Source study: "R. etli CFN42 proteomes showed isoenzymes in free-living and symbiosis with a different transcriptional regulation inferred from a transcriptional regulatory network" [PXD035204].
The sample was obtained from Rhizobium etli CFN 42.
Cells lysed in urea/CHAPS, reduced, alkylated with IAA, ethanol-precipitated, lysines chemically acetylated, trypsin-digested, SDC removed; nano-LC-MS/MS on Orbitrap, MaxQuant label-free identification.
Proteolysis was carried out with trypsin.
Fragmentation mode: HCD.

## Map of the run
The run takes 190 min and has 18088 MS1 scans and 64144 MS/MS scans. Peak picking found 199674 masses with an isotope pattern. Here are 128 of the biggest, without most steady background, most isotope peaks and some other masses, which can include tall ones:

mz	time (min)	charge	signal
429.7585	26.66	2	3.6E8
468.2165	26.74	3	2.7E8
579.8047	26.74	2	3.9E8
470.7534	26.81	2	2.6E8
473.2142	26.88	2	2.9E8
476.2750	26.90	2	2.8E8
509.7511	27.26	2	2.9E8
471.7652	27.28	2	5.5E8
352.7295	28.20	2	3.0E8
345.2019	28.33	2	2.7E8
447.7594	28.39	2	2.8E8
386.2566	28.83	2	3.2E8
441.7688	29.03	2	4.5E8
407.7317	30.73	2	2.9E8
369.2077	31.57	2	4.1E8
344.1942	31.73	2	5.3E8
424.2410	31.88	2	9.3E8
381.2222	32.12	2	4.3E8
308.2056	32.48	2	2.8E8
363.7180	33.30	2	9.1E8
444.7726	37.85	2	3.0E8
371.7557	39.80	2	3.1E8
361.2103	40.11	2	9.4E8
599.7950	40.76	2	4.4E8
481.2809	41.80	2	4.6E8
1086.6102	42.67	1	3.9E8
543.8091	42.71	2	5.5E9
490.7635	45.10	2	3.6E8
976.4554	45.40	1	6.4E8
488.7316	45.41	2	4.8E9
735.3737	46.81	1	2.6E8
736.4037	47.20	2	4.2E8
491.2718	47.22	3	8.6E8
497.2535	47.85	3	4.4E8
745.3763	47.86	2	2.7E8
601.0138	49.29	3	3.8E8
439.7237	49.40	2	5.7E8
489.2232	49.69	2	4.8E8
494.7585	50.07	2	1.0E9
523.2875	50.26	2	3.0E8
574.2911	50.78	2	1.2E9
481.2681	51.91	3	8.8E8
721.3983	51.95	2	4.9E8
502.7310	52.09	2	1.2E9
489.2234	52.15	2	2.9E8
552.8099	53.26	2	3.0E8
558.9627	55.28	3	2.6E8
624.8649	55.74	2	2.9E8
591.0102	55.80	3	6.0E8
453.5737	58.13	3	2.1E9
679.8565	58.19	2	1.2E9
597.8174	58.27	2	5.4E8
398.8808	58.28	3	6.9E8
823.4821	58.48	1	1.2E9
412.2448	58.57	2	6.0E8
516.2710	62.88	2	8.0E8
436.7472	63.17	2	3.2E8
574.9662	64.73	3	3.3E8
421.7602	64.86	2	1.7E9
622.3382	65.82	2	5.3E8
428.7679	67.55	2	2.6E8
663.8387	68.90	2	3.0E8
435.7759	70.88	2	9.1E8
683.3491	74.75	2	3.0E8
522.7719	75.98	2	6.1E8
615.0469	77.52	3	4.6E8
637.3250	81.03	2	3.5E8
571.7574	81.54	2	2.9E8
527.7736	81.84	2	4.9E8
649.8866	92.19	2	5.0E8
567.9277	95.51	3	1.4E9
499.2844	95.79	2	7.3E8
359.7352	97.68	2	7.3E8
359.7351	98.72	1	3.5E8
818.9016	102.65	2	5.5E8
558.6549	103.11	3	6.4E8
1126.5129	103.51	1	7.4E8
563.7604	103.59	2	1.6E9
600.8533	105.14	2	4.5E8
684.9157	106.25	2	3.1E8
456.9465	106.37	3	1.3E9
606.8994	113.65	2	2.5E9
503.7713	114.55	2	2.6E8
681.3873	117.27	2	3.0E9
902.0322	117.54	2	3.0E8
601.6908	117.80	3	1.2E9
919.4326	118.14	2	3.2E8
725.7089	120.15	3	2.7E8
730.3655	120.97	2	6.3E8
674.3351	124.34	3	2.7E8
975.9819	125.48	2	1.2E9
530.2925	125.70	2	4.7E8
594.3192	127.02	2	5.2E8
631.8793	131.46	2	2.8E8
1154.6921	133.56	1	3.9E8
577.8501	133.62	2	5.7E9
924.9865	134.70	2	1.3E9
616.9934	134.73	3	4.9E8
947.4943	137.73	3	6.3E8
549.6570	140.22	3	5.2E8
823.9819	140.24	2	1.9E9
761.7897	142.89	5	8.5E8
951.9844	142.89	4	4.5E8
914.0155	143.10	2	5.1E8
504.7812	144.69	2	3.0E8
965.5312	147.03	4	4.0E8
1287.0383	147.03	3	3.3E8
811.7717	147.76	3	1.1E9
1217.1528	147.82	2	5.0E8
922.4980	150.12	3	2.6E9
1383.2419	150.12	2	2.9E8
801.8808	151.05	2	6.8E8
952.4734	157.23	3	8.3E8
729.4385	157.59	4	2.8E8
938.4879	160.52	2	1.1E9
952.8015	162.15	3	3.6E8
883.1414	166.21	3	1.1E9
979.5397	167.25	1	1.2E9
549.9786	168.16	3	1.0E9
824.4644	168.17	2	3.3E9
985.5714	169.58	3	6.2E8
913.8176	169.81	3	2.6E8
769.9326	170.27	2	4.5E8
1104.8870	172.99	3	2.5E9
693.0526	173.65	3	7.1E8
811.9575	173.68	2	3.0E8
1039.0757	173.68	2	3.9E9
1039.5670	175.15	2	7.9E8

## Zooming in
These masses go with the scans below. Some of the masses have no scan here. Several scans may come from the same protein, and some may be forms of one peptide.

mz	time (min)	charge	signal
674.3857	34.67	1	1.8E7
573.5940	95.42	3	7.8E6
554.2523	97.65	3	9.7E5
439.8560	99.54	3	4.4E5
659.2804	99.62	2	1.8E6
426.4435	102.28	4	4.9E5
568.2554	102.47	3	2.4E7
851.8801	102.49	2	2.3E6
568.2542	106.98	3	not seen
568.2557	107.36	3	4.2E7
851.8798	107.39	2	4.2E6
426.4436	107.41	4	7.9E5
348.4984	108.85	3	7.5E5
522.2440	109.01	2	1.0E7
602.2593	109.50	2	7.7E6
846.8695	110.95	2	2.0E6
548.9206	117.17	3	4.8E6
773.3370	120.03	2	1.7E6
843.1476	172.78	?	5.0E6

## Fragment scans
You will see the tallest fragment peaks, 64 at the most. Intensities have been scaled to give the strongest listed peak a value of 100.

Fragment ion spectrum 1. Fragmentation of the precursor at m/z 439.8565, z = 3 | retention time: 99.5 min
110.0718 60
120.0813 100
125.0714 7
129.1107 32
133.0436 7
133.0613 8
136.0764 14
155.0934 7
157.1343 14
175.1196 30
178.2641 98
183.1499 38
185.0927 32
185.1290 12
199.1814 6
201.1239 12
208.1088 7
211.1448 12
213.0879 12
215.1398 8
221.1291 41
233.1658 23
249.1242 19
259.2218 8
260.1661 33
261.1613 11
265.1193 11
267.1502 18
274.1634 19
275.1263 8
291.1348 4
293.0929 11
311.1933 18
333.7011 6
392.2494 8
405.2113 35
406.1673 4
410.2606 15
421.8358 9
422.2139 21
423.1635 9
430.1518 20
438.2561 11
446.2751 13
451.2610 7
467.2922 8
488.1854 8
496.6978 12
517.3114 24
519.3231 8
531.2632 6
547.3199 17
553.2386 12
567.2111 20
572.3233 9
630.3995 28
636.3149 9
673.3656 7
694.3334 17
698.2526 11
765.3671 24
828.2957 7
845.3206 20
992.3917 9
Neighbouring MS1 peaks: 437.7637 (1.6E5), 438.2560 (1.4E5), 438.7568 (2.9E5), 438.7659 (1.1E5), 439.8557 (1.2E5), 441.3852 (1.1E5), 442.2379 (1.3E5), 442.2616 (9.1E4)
Ranked matches:
1. DPIFFMHHC[Carbamidomethyl]N (high)
Marked peaks:
* 120.0813 = immonium F
* 110.0718 = immonium H
* 185.0927 = a(2)
* 430.1518 = y(3)
* 567.2111 = y(4)
* 845.3206 = y(6)
* 496.6978 = y(7)²⁺
* 553.2386 = y(8)²⁺
* 213.0879 = b(2)
* 293.0929 = y(2)
* 698.2526 = y(5)
* 423.1635 = y(6)²⁺
* 992.3917 = y(7)
* 488.1854 = y(7)-NH3²⁺
* 133.0613 = y(1)
* 133.0436 = immonium C(cam)
* 828.2957 = y(6)-NH3
* 406.1673 = int MHH

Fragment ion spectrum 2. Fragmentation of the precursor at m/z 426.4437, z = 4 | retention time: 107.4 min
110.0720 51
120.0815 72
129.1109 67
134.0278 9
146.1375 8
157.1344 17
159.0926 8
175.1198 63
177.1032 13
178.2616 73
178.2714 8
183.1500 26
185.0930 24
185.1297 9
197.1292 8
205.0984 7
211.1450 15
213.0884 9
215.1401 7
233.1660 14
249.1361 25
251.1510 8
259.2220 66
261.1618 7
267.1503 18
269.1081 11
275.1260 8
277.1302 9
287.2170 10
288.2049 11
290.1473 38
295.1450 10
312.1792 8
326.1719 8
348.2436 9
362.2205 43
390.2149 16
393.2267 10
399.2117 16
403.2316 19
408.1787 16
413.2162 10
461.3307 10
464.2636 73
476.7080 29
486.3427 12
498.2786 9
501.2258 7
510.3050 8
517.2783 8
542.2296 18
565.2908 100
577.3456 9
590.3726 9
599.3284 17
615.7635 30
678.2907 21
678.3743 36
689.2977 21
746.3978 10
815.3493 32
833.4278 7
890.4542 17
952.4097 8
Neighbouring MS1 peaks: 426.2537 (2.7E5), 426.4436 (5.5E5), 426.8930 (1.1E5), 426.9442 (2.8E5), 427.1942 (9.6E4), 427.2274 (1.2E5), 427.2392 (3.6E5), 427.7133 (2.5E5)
Against scan 1, the neutral mass is about 385.20 Da heavier. The peaks in common include that scan's b(2). Moved by the same mass, divided by the ion's charge: that scan's y(2) to 678.2907 (y(5) here), y(3) to 815.3493 (y(6) here), y(4) to 952.4097 (y(7) here), y(6)²⁺ to 615.7635 (y(9)²⁺ here), y(7)²⁺ to 689.2977 (y(10)²⁺ here).
Ranked matches:
1. DPIFFMHHC[Carbamidomethyl]N[Deamidated]IDR (high)
Marked peaks:
* 120.0815 = immonium F
* 175.1198 = y(1)
* 110.0720 = immonium H
* 290.1473 = y(2)
* 815.3493 = y(6)
* 615.7635 = y(9)²⁺
* 476.7080 = y(7)²⁺
* 185.0930 = a(2)
* 689.2977 = y(10)²⁺
* 678.2907 = y(5)
* 403.2316 = y(3)
* 542.2296 = y(8)²⁺
* 408.1787 = y(6)²⁺
* 213.0884 = b(2)
* 326.1719 = b(3)
* 952.4097 = y(7)

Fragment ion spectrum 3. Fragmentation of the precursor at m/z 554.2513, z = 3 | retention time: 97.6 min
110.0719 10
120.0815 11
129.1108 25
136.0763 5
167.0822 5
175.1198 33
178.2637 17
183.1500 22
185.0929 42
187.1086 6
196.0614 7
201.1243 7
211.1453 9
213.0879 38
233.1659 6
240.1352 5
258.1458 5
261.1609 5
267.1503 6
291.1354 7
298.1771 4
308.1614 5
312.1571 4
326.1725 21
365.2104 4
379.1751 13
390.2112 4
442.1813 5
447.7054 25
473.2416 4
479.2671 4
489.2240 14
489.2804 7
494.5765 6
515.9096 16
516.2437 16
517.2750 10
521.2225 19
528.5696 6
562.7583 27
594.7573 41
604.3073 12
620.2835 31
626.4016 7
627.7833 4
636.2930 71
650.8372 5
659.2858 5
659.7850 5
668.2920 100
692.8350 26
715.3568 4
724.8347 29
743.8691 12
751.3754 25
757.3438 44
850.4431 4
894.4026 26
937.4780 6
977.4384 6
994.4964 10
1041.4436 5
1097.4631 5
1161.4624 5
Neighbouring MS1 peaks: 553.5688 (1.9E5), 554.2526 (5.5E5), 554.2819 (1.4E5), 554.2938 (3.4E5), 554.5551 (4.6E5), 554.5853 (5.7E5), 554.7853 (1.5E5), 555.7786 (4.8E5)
Against scan 2, this peptide measures about 42.01 Da lighter. The peaks in common include scan 2's b(2), b(3) and y(1). Moved by the same mass, divided by the ion's charge: that scan's y(8)²⁺ to 521.2225, y(9)²⁺ to 594.7573, y(10)²⁺ to 668.2920.
Ranked matches:
1. DPIFFM[Oxidation]HHCNIDR (high)
Marked peaks:
* 668.2920 = y(10)²⁺
* 636.2930 = y(10)-CH4SO²⁺
* 757.3438 = y(6)
* 185.0929 = a(2)
* 594.7573 = y(9)²⁺
* 213.0879 = b(2)
* 175.1198 = y(1)
* 620.2835 = y(5)
* 724.8347 = y(11)²⁺
* 562.7583 = y(9)-CH4SO²⁺
* 894.4026 = y(7)
* 692.8350 = y(11)-CH4SO²⁺
* 447.7054 = y(7)²⁺
* 183.1500 = int PI-CO
* 326.1725 = b(3)
* 521.2225 = y(8)²⁺
* 516.2437 = y(12)³⁺ iso1
* 515.9096 = y(12)³⁺
* 489.2240 = y(8)-CH4SO²⁺
* 379.1751 = y(6)²⁺
* 120.0815 = immonium F
* 110.0719 = immonium H
* 517.2750 = y(4)
* 211.1453 = int PI
* 233.1659 = int IF-CO
* 977.4384 = y(8)-CH4SO
* 659.7850 = y(10)-NH3²⁺
* 308.1614 = b(3)-H2O
* 659.2858 = y(10)-H2O²⁺
* 442.1813 = int FFM[Oxidation]
* 261.1609 = int IF
* 298.1771 = a(3)
* 473.2416 = b(4)

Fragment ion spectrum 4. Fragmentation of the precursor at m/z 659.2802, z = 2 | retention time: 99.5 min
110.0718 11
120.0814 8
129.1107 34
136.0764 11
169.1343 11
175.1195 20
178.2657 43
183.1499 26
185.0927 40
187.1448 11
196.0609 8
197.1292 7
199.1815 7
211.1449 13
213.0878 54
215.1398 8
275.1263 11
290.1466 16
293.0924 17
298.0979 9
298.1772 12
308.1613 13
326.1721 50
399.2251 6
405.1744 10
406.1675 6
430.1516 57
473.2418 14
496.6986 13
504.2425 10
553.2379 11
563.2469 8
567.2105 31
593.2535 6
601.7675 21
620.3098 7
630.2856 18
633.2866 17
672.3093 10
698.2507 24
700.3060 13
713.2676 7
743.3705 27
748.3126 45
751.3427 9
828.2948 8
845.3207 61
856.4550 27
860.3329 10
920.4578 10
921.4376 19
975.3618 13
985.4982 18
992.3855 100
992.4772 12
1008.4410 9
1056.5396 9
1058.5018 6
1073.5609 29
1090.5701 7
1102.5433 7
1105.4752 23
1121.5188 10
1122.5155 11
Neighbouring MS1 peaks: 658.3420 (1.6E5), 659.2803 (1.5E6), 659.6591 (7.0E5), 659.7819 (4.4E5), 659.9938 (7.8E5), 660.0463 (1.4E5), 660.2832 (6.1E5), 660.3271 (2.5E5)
The same neutral mass as scan 1, at another charge and at about the same time. Recurring here: scan 1's y(2), y(3), y(4), y(5), y(6), y(7), y(7)²⁺ and y(8)²⁺.
Ranked matches:
1. DPIFFMHHC[Carbamidomethyl]N (high)
Marked peaks:
* 992.3855 = y(7)
* 845.3207 = y(6)
* 430.1516 = y(3)
* 213.0878 = b(2)
* 326.1721 = b(3)
* 185.0927 = a(2)
* 567.2105 = y(4)
* 183.1499 = int PI-CO
* 698.2507 = y(5)
* 1105.4752 = y(8)
* 601.7675 = y(9)²⁺
* 293.0924 = y(2)
* 473.2418 = b(4)
* 211.1449 = int PI
* 975.3618 = y(7)-NH3
* 496.6986 = y(7)²⁺
* 308.1613 = b(3)-H2O
* 298.1772 = a(3)
* 553.2379 = y(8)²⁺
* 110.0718 = immonium H
* 275.1263 = int HH
* 298.0979 = int HC[Carbamidomethyl]
* 563.2469 = int FFMH
* 828.2948 = y(6)-NH3
* 120.0814 = immonium F
* 620.3098 = b(5)
* 593.2535 = b(9)²⁺
* 406.1675 = int MHH

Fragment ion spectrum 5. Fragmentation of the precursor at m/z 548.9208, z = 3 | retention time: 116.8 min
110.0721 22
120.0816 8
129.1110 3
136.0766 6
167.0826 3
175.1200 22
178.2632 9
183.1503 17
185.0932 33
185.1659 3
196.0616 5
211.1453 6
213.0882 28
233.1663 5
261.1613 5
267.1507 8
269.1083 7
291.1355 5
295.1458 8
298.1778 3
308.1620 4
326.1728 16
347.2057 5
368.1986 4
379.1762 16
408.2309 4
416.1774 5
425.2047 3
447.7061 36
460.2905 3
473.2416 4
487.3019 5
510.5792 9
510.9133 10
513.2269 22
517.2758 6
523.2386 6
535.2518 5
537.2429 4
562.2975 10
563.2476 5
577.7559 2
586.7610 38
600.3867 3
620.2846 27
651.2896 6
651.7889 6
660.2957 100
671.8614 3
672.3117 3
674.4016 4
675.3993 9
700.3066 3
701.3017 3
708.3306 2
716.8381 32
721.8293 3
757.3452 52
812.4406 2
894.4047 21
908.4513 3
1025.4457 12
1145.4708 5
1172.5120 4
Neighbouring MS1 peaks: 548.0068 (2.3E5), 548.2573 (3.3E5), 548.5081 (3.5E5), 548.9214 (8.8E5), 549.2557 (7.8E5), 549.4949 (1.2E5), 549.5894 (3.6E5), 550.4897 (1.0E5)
Against scan 3, this peptide measures about 15.99 Da lighter. Recurring here: scan 3's b(4), y(1), y(4), y(5), y(6), y(6)²⁺, y(7) and y(7)²⁺. Shifted by that mass, divided by the ion's charge: scan 3's y(8)²⁺ to 513.2269, y(9)²⁺ to 586.7610, y(10)²⁺ to 660.2957, y(11)²⁺ to 716.8381, y(12)³⁺ to 510.5792.
Ranked matches:
1. DPIFFMHHCNIDR (high)
Marked peaks:
* 660.2957 = y(10)²⁺
* 757.3452 = y(6)
* 586.7610 = y(9)²⁺
* 447.7061 = y(7)²⁺
* 185.0932 = a(2)
* 716.8381 = y(11)²⁺
* 213.0882 = b(2)
* 620.2846 = y(5)
* 110.0721 = immonium H
* 175.1200 = y(1)
* 513.2269 = y(8)²⁺
* 894.4047 = y(7)
* 183.1503 = int PI-CO
* 379.1762 = y(6)²⁺
* 326.1728 = b(3)
* 1025.4457 = y(8)
* 510.9133 = y(12)³⁺ iso1
* 510.5792 = y(12)³⁺
* 120.0816 = immonium F
* 267.1507 = int FF-CO
* 295.1458 = int FF
* 269.1083 = int MH
* 211.1453 = int PI
* 517.2758 = y(4)
* 651.7889 = y(10)-NH3²⁺
* 651.2896 = y(10)-H2O²⁺
* 261.1613 = int IF
* 233.1663 = int IF-CO
* 563.2476 = int FFMH
* 416.1774 = int FMH
* 1172.5120 = y(9)
* 473.2416 = b(4)
* 408.2309 = int IFF
* 308.1620 = b(3)-H2O
* 298.1778 = a(3)
* 708.3306 = y(11)-NH3²⁺
* 577.7559 = y(9)-H2O²⁺

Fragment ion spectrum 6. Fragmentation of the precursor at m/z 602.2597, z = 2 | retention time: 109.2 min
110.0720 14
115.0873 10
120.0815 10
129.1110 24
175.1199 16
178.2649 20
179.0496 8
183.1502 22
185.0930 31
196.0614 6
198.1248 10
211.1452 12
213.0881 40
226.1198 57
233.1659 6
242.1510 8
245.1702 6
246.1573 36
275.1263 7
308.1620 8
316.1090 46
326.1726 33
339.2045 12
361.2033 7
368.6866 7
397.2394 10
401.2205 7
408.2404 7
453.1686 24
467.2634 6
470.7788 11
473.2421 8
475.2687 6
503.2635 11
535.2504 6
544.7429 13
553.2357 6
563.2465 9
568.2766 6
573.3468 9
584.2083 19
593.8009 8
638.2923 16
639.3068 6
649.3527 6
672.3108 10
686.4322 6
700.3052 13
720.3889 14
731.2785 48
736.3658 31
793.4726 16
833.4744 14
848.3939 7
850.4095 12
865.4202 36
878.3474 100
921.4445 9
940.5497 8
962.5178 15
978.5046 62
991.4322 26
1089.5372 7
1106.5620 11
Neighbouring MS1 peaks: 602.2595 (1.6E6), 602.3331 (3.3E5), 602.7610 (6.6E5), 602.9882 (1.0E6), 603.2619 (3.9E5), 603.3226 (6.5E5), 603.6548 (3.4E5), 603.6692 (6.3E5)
Compared with scan 4, this peptide measures about 114.04 Da lighter. Recurring here: scan 4's b(2), b(3) and b(4). Moved by the same mass: that scan's y(2) to 179.0496 (y(1) here), y(3) to 316.1090 (y(2) here), y(4) to 453.1686 (y(3) here), y(5) to 584.2083 (y(4) here), y(6) to 731.2785 (y(5) here).
Ranked matches:
1. DPIFFMHHC[Carbamidomethyl] (high)
Marked peaks:
* 878.3474 = y(6)
* 731.2785 = y(5)
* 316.1090 = y(2)
* 213.0881 = b(2)
* 326.1726 = b(3)
* 185.0930 = a(2)
* 991.4322 = y(7)
* 453.1686 = y(3)
* 584.2083 = y(4)
* 110.0720 = immonium H
* 544.7429 = y(8)²⁺
* 120.0815 = immonium F
* 563.2465 = int FFMH
* 308.1620 = b(3)-H2O
* 179.0496 = y(1)
* 473.2421 = b(4)
* 553.2357 = int FMHH

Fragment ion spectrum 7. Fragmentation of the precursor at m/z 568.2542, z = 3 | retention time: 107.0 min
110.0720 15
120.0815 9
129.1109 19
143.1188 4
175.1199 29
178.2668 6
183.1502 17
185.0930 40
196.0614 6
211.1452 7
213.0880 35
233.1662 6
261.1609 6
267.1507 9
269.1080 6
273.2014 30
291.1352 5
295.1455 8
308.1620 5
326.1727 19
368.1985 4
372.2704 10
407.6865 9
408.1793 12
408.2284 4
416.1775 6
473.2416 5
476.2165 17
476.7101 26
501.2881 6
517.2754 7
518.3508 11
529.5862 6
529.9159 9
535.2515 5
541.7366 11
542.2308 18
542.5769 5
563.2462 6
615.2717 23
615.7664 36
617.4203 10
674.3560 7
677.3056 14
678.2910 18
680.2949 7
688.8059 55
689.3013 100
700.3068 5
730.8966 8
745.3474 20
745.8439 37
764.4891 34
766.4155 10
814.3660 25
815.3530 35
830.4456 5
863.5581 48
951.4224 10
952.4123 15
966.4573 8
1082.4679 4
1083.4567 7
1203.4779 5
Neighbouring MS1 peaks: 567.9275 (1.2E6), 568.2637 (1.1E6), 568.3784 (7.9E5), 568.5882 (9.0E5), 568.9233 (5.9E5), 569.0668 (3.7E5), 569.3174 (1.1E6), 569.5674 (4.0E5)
The same neutral mass as scan 2, at another charge and at about the same time. Recurring here: that scan's y(5), y(6), y(6)²⁺, y(7), y(7)²⁺, y(8)²⁺, y(9)²⁺ and y(10)²⁺.
Ranked matches:
1. DPIFFMHHC[Carbamidomethyl]N[Deamidated]IDR (low)
Marked peaks:
* 689.3013 = y(10)²⁺
* 185.0930 = a(2)
* 745.8439 = y(11)²⁺
* 615.7664 = y(9)²⁺
* 815.3530 = y(6)
* 213.0880 = b(2)
* 175.1199 = y(1)
* 476.7101 = y(7)²⁺
* 326.1727 = b(3)
* 678.2910 = y(5)
* 542.2308 = y(8)²⁺
* 183.1502 = int PI-CO
* 110.0720 = immonium H
* 952.4123 = y(7)
* 408.1793 = y(6)²⁺
* 529.9159 = y(12)³⁺
* 120.0815 = immonium F
* 267.1507 = int FF-CO
* 295.1455 = int FF
* 680.2949 = y(10)-H2O²⁺
* 211.1452 = int PI
* 1083.4567 = y(8)
* 261.1609 = int IF
* 563.2462 = int FFMH
* 269.1080 = int MH
* 416.1775 = int FMH
* 233.1662 = int IF-CO
* 308.1620 = b(3)-H2O
* 473.2416 = b(4)
* 408.2284 = int IFF

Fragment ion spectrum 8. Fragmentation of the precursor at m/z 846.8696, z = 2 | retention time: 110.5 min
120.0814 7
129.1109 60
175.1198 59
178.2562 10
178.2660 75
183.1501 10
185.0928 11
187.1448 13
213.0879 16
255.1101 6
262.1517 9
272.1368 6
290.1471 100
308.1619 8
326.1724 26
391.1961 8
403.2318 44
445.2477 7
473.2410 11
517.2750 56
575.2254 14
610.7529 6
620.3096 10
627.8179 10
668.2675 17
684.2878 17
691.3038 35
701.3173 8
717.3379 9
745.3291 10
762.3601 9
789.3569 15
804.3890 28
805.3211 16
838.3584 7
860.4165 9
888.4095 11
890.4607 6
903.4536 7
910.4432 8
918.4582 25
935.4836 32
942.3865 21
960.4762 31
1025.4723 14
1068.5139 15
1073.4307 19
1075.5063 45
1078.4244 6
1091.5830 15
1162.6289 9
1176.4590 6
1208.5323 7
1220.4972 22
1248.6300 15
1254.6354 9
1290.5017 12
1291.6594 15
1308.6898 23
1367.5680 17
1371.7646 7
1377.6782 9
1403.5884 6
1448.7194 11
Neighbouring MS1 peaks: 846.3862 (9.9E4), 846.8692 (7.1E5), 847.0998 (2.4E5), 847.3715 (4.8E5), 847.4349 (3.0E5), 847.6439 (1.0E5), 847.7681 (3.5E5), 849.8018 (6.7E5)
Against scan 5, this peptide measures about 47.98 Da heavier. Shared peaks include scan 5's b(2), b(3), b(4), y(1) and y(4). Shifted by that mass: that scan's y(5) to 668.2675, y(6) to 805.3211, y(7) to 942.3865, y(8) to 1073.4307, y(9) to 1220.4972.
Ranked matches:
1. DPIFFMHHC[Trioxidation]NIDR (fairly high)
Marked peaks:
* 290.1471 = y(2)
* 175.1198 = y(1)
* 517.2750 = y(4)
* 403.2318 = y(3)
* 326.1724 = b(3)
* 1220.4972 = y(9)
* 942.3865 = y(7)
* 1073.4307 = y(8)
* 668.2675 = y(5)
* 1367.5680 = y(10)
* 684.2878 = y(10)²⁺
* 213.0879 = b(2)
* 805.3211 = y(6)
* 789.3569 = y(12)²⁺
* 1025.4723 = b(8)
* 1290.5017 = b(10)
* 888.4095 = b(7)
* 473.2410 = b(4)
* 185.0928 = a(2)
* 620.3096 = b(5)
* 860.4165 = a(7)
* 308.1619 = b(3)-H2O
* 838.3584 = parent-NH3²⁺
* 445.2477 = a(4)
* 120.0814 = immonium F
* 272.1368 = y(2)-H2O
* 610.7529 = y(9)²⁺
* 1176.4590 = b(9)
* 1403.5884 = b(11)

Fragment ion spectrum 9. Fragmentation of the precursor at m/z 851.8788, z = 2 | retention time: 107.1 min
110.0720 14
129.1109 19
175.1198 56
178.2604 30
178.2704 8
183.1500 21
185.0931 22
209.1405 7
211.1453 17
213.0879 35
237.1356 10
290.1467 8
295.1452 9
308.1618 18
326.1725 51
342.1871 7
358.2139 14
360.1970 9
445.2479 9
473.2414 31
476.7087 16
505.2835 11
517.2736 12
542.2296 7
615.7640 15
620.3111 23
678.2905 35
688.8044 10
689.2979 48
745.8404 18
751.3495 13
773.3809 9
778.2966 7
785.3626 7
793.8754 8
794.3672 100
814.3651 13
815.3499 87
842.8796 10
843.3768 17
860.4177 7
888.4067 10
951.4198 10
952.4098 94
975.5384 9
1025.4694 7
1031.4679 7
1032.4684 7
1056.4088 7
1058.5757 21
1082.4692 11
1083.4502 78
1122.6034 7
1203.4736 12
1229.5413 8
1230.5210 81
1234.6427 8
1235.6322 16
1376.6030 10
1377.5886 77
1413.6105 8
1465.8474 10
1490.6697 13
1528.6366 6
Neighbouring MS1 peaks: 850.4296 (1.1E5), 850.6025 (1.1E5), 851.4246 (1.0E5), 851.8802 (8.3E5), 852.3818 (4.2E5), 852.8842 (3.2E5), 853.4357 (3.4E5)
Same neutral mass as scan 2, at another charge and at about the same time. The peaks in common include that scan's y(2), y(5), y(6), y(7), y(7)²⁺, y(8)²⁺, y(9)²⁺ and y(10)²⁺.
Ranked matches:
1. DPIFFMHHC[Carbamidomethyl]N[Deamidated]IDR (fairly high)
Marked peaks:
* 794.3672 = y(12)²⁺
* 952.4098 = y(7)
* 815.3499 = y(6)
* 1230.5210 = y(9)
* 1083.4502 = y(8)
* 1377.5886 = y(10)
* 175.1198 = y(1)
* 326.1725 = b(3)
* 689.2979 = y(10)²⁺
* 678.2905 = y(5)
* 213.0879 = b(2)
* 473.2414 = b(4)
* 620.3111 = b(5)
* 185.0931 = a(2)
* 183.1500 = int PI-CO
* 308.1618 = b(3)-H2O
* 745.8404 = y(11)²⁺
* 843.3768 = parent-H2O²⁺ iso1
* 211.1453 = int PI
* 476.7087 = y(7)²⁺
* 615.7640 = y(9)²⁺
* 110.0720 = immonium H
* 358.2139 = int PIF
* 751.3495 = b(6)
* 1490.6697 = y(11)
* 505.2835 = int PIFF
* 888.4067 = b(7)
* 842.8796 = parent-H2O²⁺
* 445.2479 = a(4)
* 773.3809 = int PIFFMH
* 295.1452 = int FF
* 1413.6105 = b(11)
* 290.1467 = y(2)
* 860.4177 = a(7)
* 1025.4694 = b(8)
* 542.2296 = y(8)²⁺
* 785.3626 = y(12)-H2O²⁺
* 1528.6366 = b(12)

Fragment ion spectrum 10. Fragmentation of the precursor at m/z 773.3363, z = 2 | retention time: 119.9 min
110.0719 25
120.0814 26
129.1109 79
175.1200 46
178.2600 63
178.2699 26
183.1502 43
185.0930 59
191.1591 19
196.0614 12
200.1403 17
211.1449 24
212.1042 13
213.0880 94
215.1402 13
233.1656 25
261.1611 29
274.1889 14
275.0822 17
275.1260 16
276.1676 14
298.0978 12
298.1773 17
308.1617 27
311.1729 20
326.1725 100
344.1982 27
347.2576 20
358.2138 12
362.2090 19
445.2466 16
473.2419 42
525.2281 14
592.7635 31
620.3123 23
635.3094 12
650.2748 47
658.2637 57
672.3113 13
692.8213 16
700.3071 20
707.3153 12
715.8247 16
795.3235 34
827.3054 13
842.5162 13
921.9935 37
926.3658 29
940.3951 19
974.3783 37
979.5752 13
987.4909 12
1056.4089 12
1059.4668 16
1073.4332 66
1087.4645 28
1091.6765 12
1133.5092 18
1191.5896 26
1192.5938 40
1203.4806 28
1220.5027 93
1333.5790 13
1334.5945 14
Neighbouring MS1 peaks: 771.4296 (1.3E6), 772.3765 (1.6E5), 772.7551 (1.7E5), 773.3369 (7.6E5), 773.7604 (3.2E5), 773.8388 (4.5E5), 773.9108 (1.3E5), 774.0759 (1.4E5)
Relative to scan 5, the neutral mass is about 99.08 Da lighter. Shared peaks include scan 5's b(2), b(3) and b(4). Shifted by that mass: scan 5's y(6) to 658.2637 (y(5) here), y(7) to 795.3235 (y(6) here), y(8) to 926.3658 (y(7) here), y(9) to 1073.4332 (y(8) here).
Ranked matches:
1. DPIFFMHHC[Carbamidomethyl]NID (high)
Marked peaks:
* 326.1725 = b(3)
* 213.0880 = b(2)
* 1220.5027 = y(9)
* 1073.4332 = y(8)
* 185.0930 = a(2)
* 658.2637 = y(5)
* 650.2748 = b(10)²⁺
* 183.1502 = int PI-CO
* 473.2419 = b(4)
* 795.3235 = y(6)
* 261.1611 = int IF
* 926.3658 = y(7)
* 1203.4806 = y(9)-NH3
* 308.1617 = b(3)-H2O
* 120.0814 = immonium F
* 110.0719 = immonium H
* 233.1656 = int IF-CO
* 211.1449 = int PI
* 620.3123 = b(5)
* 275.0822 = int C[Carbamidomethyl]N
* 298.1773 = a(3)
* 275.1260 = int HH
* 445.2466 = a(4)
* 715.8247 = y(11)²⁺
* 525.2281 = int HC[Carbamidomethyl]NI
* 1333.5790 = y(10)
* 358.2138 = int PIF
* 298.0978 = int HC[Carbamidomethyl]
* 707.3153 = y(11)-NH3²⁺
* 1056.4089 = y(8)-NH3

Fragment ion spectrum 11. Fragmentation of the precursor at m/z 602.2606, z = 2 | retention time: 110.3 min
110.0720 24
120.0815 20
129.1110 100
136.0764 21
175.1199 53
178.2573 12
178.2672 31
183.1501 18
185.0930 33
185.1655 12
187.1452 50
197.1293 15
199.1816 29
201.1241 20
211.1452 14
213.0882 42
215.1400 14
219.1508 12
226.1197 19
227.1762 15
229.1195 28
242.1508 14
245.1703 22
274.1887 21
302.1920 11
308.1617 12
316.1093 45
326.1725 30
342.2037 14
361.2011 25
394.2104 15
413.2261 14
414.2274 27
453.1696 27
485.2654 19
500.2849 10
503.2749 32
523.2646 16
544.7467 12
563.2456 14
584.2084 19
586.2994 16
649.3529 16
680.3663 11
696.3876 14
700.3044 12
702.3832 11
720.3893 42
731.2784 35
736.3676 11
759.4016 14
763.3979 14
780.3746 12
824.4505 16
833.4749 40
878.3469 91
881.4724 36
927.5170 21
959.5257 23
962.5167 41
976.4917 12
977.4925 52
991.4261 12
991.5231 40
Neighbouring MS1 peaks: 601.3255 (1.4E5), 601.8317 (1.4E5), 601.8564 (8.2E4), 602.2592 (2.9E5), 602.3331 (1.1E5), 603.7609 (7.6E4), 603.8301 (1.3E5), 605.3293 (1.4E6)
Same precursor as scan 6. Recurring here: scan 6's b(3), y(2), y(3), y(4), y(5), y(6), y(7) and y(8)²⁺.
Ranked matches:
1. DPIFFMHHC[Carbamidomethyl] (high)
Marked peaks:
* 878.3469 = y(6)
* 316.1093 = y(2)
* 213.0882 = b(2)
* 731.2784 = y(5)
* 185.0930 = a(2)
* 326.1725 = b(3)
* 453.1696 = y(3)
* 110.0720 = immonium H
* 120.0815 = immonium F
* 584.2084 = y(4)
* 563.2456 = int FFMH
* 991.4261 = y(7)
* 308.1617 = b(3)-H2O
* 544.7467 = y(8)²⁺

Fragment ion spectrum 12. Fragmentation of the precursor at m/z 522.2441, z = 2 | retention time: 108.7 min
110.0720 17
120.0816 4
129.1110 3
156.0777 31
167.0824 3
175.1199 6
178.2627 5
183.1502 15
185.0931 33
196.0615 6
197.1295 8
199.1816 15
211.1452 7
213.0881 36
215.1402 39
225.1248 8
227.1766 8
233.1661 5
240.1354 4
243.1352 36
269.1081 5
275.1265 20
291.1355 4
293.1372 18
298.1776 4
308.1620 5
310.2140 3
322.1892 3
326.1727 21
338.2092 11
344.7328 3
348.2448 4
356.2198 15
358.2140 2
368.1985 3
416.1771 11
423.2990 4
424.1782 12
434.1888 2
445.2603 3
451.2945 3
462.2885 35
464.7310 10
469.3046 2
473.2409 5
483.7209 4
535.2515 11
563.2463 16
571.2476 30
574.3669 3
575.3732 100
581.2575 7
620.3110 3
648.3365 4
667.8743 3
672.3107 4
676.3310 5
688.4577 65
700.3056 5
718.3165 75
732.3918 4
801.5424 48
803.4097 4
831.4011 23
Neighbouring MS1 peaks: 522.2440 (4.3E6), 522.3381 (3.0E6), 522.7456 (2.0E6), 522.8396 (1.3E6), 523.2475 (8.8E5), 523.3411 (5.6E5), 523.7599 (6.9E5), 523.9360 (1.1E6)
Relative to scan 6, the neutral mass is about 160.03 Da lighter. Recurring here: scan 6's b(2), b(3) and b(4). Moved by the same mass: that scan's y(2) to 156.0777 (y(1) here), y(3) to 293.1372 (y(2) here), y(4) to 424.1782 (y(3) here), y(5) to 571.2476 (y(4) here), y(6) to 718.3165 (y(5) here).
Ranked matches:
1. DPIFFMHH (high)
Marked peaks:
* 718.3165 = y(5)
* 213.0881 = b(2)
* 185.0931 = a(2)
* 156.0777 = y(1)
* 571.2476 = y(4)
* 831.4011 = y(6)
* 326.1727 = b(3)
* 275.1265 = y(2)-H2O
* 293.1372 = y(2)
* 110.0720 = immonium H
* 563.2463 = int FFMH
* 424.1782 = y(3)
* 416.1771 = int FMH
* 464.7310 = y(7)²⁺
* 473.2409 = b(4)
* 308.1620 = b(3)-H2O
* 298.1776 = a(3)
* 120.0816 = immonium F
* 620.3110 = b(5)
* 358.2140 = int PIF

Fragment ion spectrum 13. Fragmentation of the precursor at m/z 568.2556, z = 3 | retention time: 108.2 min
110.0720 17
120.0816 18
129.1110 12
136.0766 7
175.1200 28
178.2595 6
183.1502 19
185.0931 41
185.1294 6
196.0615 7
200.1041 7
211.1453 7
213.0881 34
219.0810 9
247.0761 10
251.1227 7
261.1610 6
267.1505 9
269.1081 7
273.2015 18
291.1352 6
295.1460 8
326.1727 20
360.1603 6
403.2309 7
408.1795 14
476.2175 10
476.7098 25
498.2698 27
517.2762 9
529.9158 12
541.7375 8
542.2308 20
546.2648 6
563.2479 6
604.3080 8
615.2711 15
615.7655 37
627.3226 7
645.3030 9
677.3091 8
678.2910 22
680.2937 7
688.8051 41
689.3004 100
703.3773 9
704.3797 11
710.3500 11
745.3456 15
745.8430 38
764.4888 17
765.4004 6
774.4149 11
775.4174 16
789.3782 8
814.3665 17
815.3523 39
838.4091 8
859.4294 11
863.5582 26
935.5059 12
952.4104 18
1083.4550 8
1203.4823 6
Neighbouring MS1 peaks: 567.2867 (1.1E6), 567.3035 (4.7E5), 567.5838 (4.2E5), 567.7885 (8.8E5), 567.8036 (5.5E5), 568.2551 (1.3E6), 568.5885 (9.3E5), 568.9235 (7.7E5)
Same neutral mass as scan 2, in a different charge state. Recurring here: that scan's y(5), y(6), y(6)²⁺, y(7), y(7)²⁺, y(8)²⁺, y(9)²⁺ and y(10)²⁺.
Ranked matches:
1. DPIFFMHHC[Carbamidomethyl]N[Deamidated]IDR (medium)
Marked peaks:
* 689.3004 = y(10)²⁺
* 185.0931 = a(2)
* 815.3523 = y(6)
* 745.8430 = y(11)²⁺
* 615.7655 = y(9)²⁺
* 213.0881 = b(2)
* 175.1200 = y(1)
* 476.7098 = y(7)²⁺
* 678.2910 = y(5)
* 542.2308 = y(8)²⁺
* 326.1727 = b(3)
* 183.1502 = int PI-CO
* 952.4104 = y(7)
* 120.0816 = immonium F
* 110.0720 = immonium H
* 408.1795 = y(6)²⁺
* 529.9158 = y(12)³⁺
* 267.1505 = int FF-CO
* 1083.4550 = y(8)
* 295.1460 = int FF
* 680.2937 = y(10)-H2O²⁺
* 269.1081 = int MH
* 211.1453 = int PI
* 403.2309 = y(3)
* 251.1227 = y(4)-NH3²⁺
* 563.2479 = int FFMH
* 261.1610 = int IF

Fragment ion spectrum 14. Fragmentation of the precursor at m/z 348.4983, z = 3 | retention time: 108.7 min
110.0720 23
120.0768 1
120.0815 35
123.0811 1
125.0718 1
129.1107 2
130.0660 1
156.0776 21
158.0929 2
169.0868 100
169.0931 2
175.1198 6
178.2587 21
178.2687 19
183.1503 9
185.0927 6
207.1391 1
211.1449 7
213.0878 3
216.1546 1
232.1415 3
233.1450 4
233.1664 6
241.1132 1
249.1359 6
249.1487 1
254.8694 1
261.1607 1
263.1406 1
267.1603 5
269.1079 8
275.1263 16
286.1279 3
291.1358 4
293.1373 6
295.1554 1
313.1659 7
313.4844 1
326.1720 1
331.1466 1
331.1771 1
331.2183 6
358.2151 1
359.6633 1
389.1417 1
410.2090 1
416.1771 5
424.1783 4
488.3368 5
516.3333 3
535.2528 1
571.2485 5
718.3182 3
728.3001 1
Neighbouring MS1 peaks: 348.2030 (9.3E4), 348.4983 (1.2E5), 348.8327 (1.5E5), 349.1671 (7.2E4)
Same neutral mass as scan 12, at another charge and at about the same time. Shared peaks include scan 12's b(2), b(3), y(1), y(2), y(3), y(4) and y(5).
Ranked matches:
1. DPIFFMHH (high)
Marked peaks:
* 120.0815 = immonium F
* 110.0720 = immonium H
* 156.0776 = y(1)
* 275.1263 = y(2)-H2O
* 293.1373 = y(2)
* 185.0927 = a(2)
* 571.2485 = y(4)
* 416.1771 = int FMH
* 424.1783 = y(3)
* 286.1279 = y(4)²⁺
* 718.3182 = y(5)
* 213.0878 = b(2)
* 358.2151 = int PIF
* 359.6633 = y(5)²⁺
* 326.1720 = b(3)

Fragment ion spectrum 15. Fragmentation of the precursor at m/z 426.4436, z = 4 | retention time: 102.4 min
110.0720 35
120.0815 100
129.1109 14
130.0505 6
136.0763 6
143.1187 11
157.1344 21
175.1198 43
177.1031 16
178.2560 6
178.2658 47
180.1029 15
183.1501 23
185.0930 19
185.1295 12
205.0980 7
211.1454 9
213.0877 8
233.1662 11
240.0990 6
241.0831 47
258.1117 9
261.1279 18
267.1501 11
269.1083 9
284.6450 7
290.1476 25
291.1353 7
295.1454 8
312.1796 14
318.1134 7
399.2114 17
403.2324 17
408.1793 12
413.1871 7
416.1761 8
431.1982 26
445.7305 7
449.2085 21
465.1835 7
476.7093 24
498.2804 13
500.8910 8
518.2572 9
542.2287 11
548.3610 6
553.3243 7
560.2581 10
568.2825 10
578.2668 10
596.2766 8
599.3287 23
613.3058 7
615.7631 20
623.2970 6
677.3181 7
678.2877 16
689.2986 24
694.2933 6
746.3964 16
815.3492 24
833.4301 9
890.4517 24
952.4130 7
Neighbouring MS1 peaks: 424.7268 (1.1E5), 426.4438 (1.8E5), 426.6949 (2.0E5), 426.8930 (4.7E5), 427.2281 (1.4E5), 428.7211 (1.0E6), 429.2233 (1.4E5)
The same precursor as scan 2, but 5 min earlier. Shared peaks include that scan's y(5), y(6), y(6)²⁺, y(7), y(7)²⁺, y(8)²⁺, y(9)²⁺ and y(10)²⁺.
Ranked matches:
1. DPIFFMHHC[Carbamidomethyl]N[Deamidated]IDR (high)
Marked peaks:
* 120.0815 = immonium F
* 175.1198 = y(1)
* 110.0720 = immonium H
* 290.1476 = y(2)
* 815.3492 = y(6)
* 476.7093 = y(7)²⁺
* 689.2986 = y(10)²⁺
* 615.7631 = y(9)²⁺
* 185.0930 = a(2)
* 403.2324 = y(3)
* 678.2877 = y(5)
* 408.1793 = y(6)²⁺
* 542.2287 = y(8)²⁺
* 518.2572 = y(4)
* 213.0877 = b(2)
* 416.1761 = int FMH
* 952.4130 = y(7)

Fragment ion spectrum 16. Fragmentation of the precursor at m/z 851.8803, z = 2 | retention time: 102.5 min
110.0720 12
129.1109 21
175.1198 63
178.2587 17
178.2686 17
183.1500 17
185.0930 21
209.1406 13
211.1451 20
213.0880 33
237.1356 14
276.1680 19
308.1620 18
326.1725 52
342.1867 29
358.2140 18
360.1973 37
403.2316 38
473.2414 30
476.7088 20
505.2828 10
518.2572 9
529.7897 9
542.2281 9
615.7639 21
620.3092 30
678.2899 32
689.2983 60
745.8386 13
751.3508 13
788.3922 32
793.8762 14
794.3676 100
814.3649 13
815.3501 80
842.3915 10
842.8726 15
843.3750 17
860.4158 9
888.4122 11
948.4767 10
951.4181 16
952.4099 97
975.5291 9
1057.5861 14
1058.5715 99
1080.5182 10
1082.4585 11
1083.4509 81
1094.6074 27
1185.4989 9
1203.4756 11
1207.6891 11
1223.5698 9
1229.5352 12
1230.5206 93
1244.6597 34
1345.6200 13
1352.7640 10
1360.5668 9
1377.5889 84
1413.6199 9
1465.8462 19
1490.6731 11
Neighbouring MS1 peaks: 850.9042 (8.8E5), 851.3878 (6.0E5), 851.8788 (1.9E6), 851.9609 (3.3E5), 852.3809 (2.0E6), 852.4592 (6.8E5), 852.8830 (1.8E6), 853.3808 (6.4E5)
Same neutral mass as scan 2, in a different charge state, but 5 min earlier. Shared peaks include that scan's y(3), y(5), y(6), y(7), y(7)²⁺, y(8)²⁺, y(9)²⁺ and y(10)²⁺.
Ranked matches:
1. DPIFFMHHC[Carbamidomethyl]N[Deamidated]IDR (high)
Marked peaks:
* 794.3676 = y(12)²⁺
* 952.4099 = y(7)
* 1230.5206 = y(9)
* 1377.5889 = y(10)
* 1083.4509 = y(8)
* 815.3501 = y(6)
* 175.1198 = y(1)
* 689.2983 = y(10)²⁺
* 326.1725 = b(3)
* 403.2316 = y(3)
* 213.0880 = b(2)
* 678.2899 = y(5)
* 473.2414 = b(4)
* 620.3092 = b(5)
* 615.7639 = y(9)²⁺
* 185.0930 = a(2)
* 476.7088 = y(7)²⁺
* 211.1451 = int PI
* 308.1620 = b(3)-H2O
* 358.2140 = int PIF
* 183.1500 = int PI-CO
* 843.3750 = parent-NH3²⁺
* 842.8726 = parent-H2O²⁺
* 745.8386 = y(11)²⁺
* 751.3508 = b(6)
* 110.0720 = immonium H
* 1490.6731 = y(11)
* 888.4122 = b(7)
* 505.2828 = int PIFF
* 542.2281 = y(8)²⁺
* 1360.5668 = y(10)-NH3
* 1185.4989 = b(9)
* 518.2572 = y(4)
* 860.4158 = a(7)
* 1413.6199 = b(11)

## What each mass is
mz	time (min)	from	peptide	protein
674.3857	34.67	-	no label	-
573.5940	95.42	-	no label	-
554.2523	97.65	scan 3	DPIFFM[Oxidation]HHCNIDR	Monophenol monooxygenase protein (Q8KIL0)
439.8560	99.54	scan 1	DPIFFMHHC[Carbamidomethyl]N	Monophenol monooxygenase protein (Q8KIL0)
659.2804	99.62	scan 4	DPIFFMHHC[Carbamidomethyl]N	Monophenol monooxygenase protein (Q8KIL0)
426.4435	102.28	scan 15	DPIFFMHHC[Carbamidomethyl]N[Deamidated]IDR	Monophenol monooxygenase protein (Q8KIL0)
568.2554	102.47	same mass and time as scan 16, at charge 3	DPIFFMHHC[Carbamidomethyl]N[Deamidated]IDR	Monophenol monooxygenase protein (Q8KIL0)
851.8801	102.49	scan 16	DPIFFMHHC[Carbamidomethyl]N[Deamidated]IDR	Monophenol monooxygenase protein (Q8KIL0)
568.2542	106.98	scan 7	DPIFFMHHC[Carbamidomethyl]N[Deamidated]IDR (uncertain)	Monophenol monooxygenase protein (Q8KIL0), if the peptide is right
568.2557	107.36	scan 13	DPIFFMHHC[Carbamidomethyl]N[Deamidated]IDR (uncertain)	Monophenol monooxygenase protein (Q8KIL0), if the peptide is right
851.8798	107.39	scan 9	DPIFFMHHC[Carbamidomethyl]N[Deamidated]IDR	Monophenol monooxygenase protein (Q8KIL0)
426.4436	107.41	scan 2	DPIFFMHHC[Carbamidomethyl]N[Deamidated]IDR	Monophenol monooxygenase protein (Q8KIL0)
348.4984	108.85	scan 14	DPIFFMHH	Monophenol monooxygenase protein (Q8KIL0)
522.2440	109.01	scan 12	DPIFFMHH	Monophenol monooxygenase protein (Q8KIL0)
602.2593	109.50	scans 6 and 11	DPIFFMHHC[Carbamidomethyl]	Monophenol monooxygenase protein (Q8KIL0)
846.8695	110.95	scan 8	DPIFFMHHC[Trioxidation]NIDR	Monophenol monooxygenase protein (Q8KIL0)
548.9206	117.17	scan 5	DPIFFMHHCNIDR	Monophenol monooxygenase protein (Q8KIL0)
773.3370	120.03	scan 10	DPIFFMHHC[Carbamidomethyl]NID	Monophenol monooxygenase protein (Q8KIL0)
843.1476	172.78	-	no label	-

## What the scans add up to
- Scans 1, 2, 3, 4, 5, 6, 8, 9, 10, 11, 12, 14, 15 and 16: 5 peptides of Monophenol monooxygenase protein (RHE_PD00076, Q8KIL0). These scans cover residues 341-353 of its 609 residues. Scans 7 and 13 may belong here too.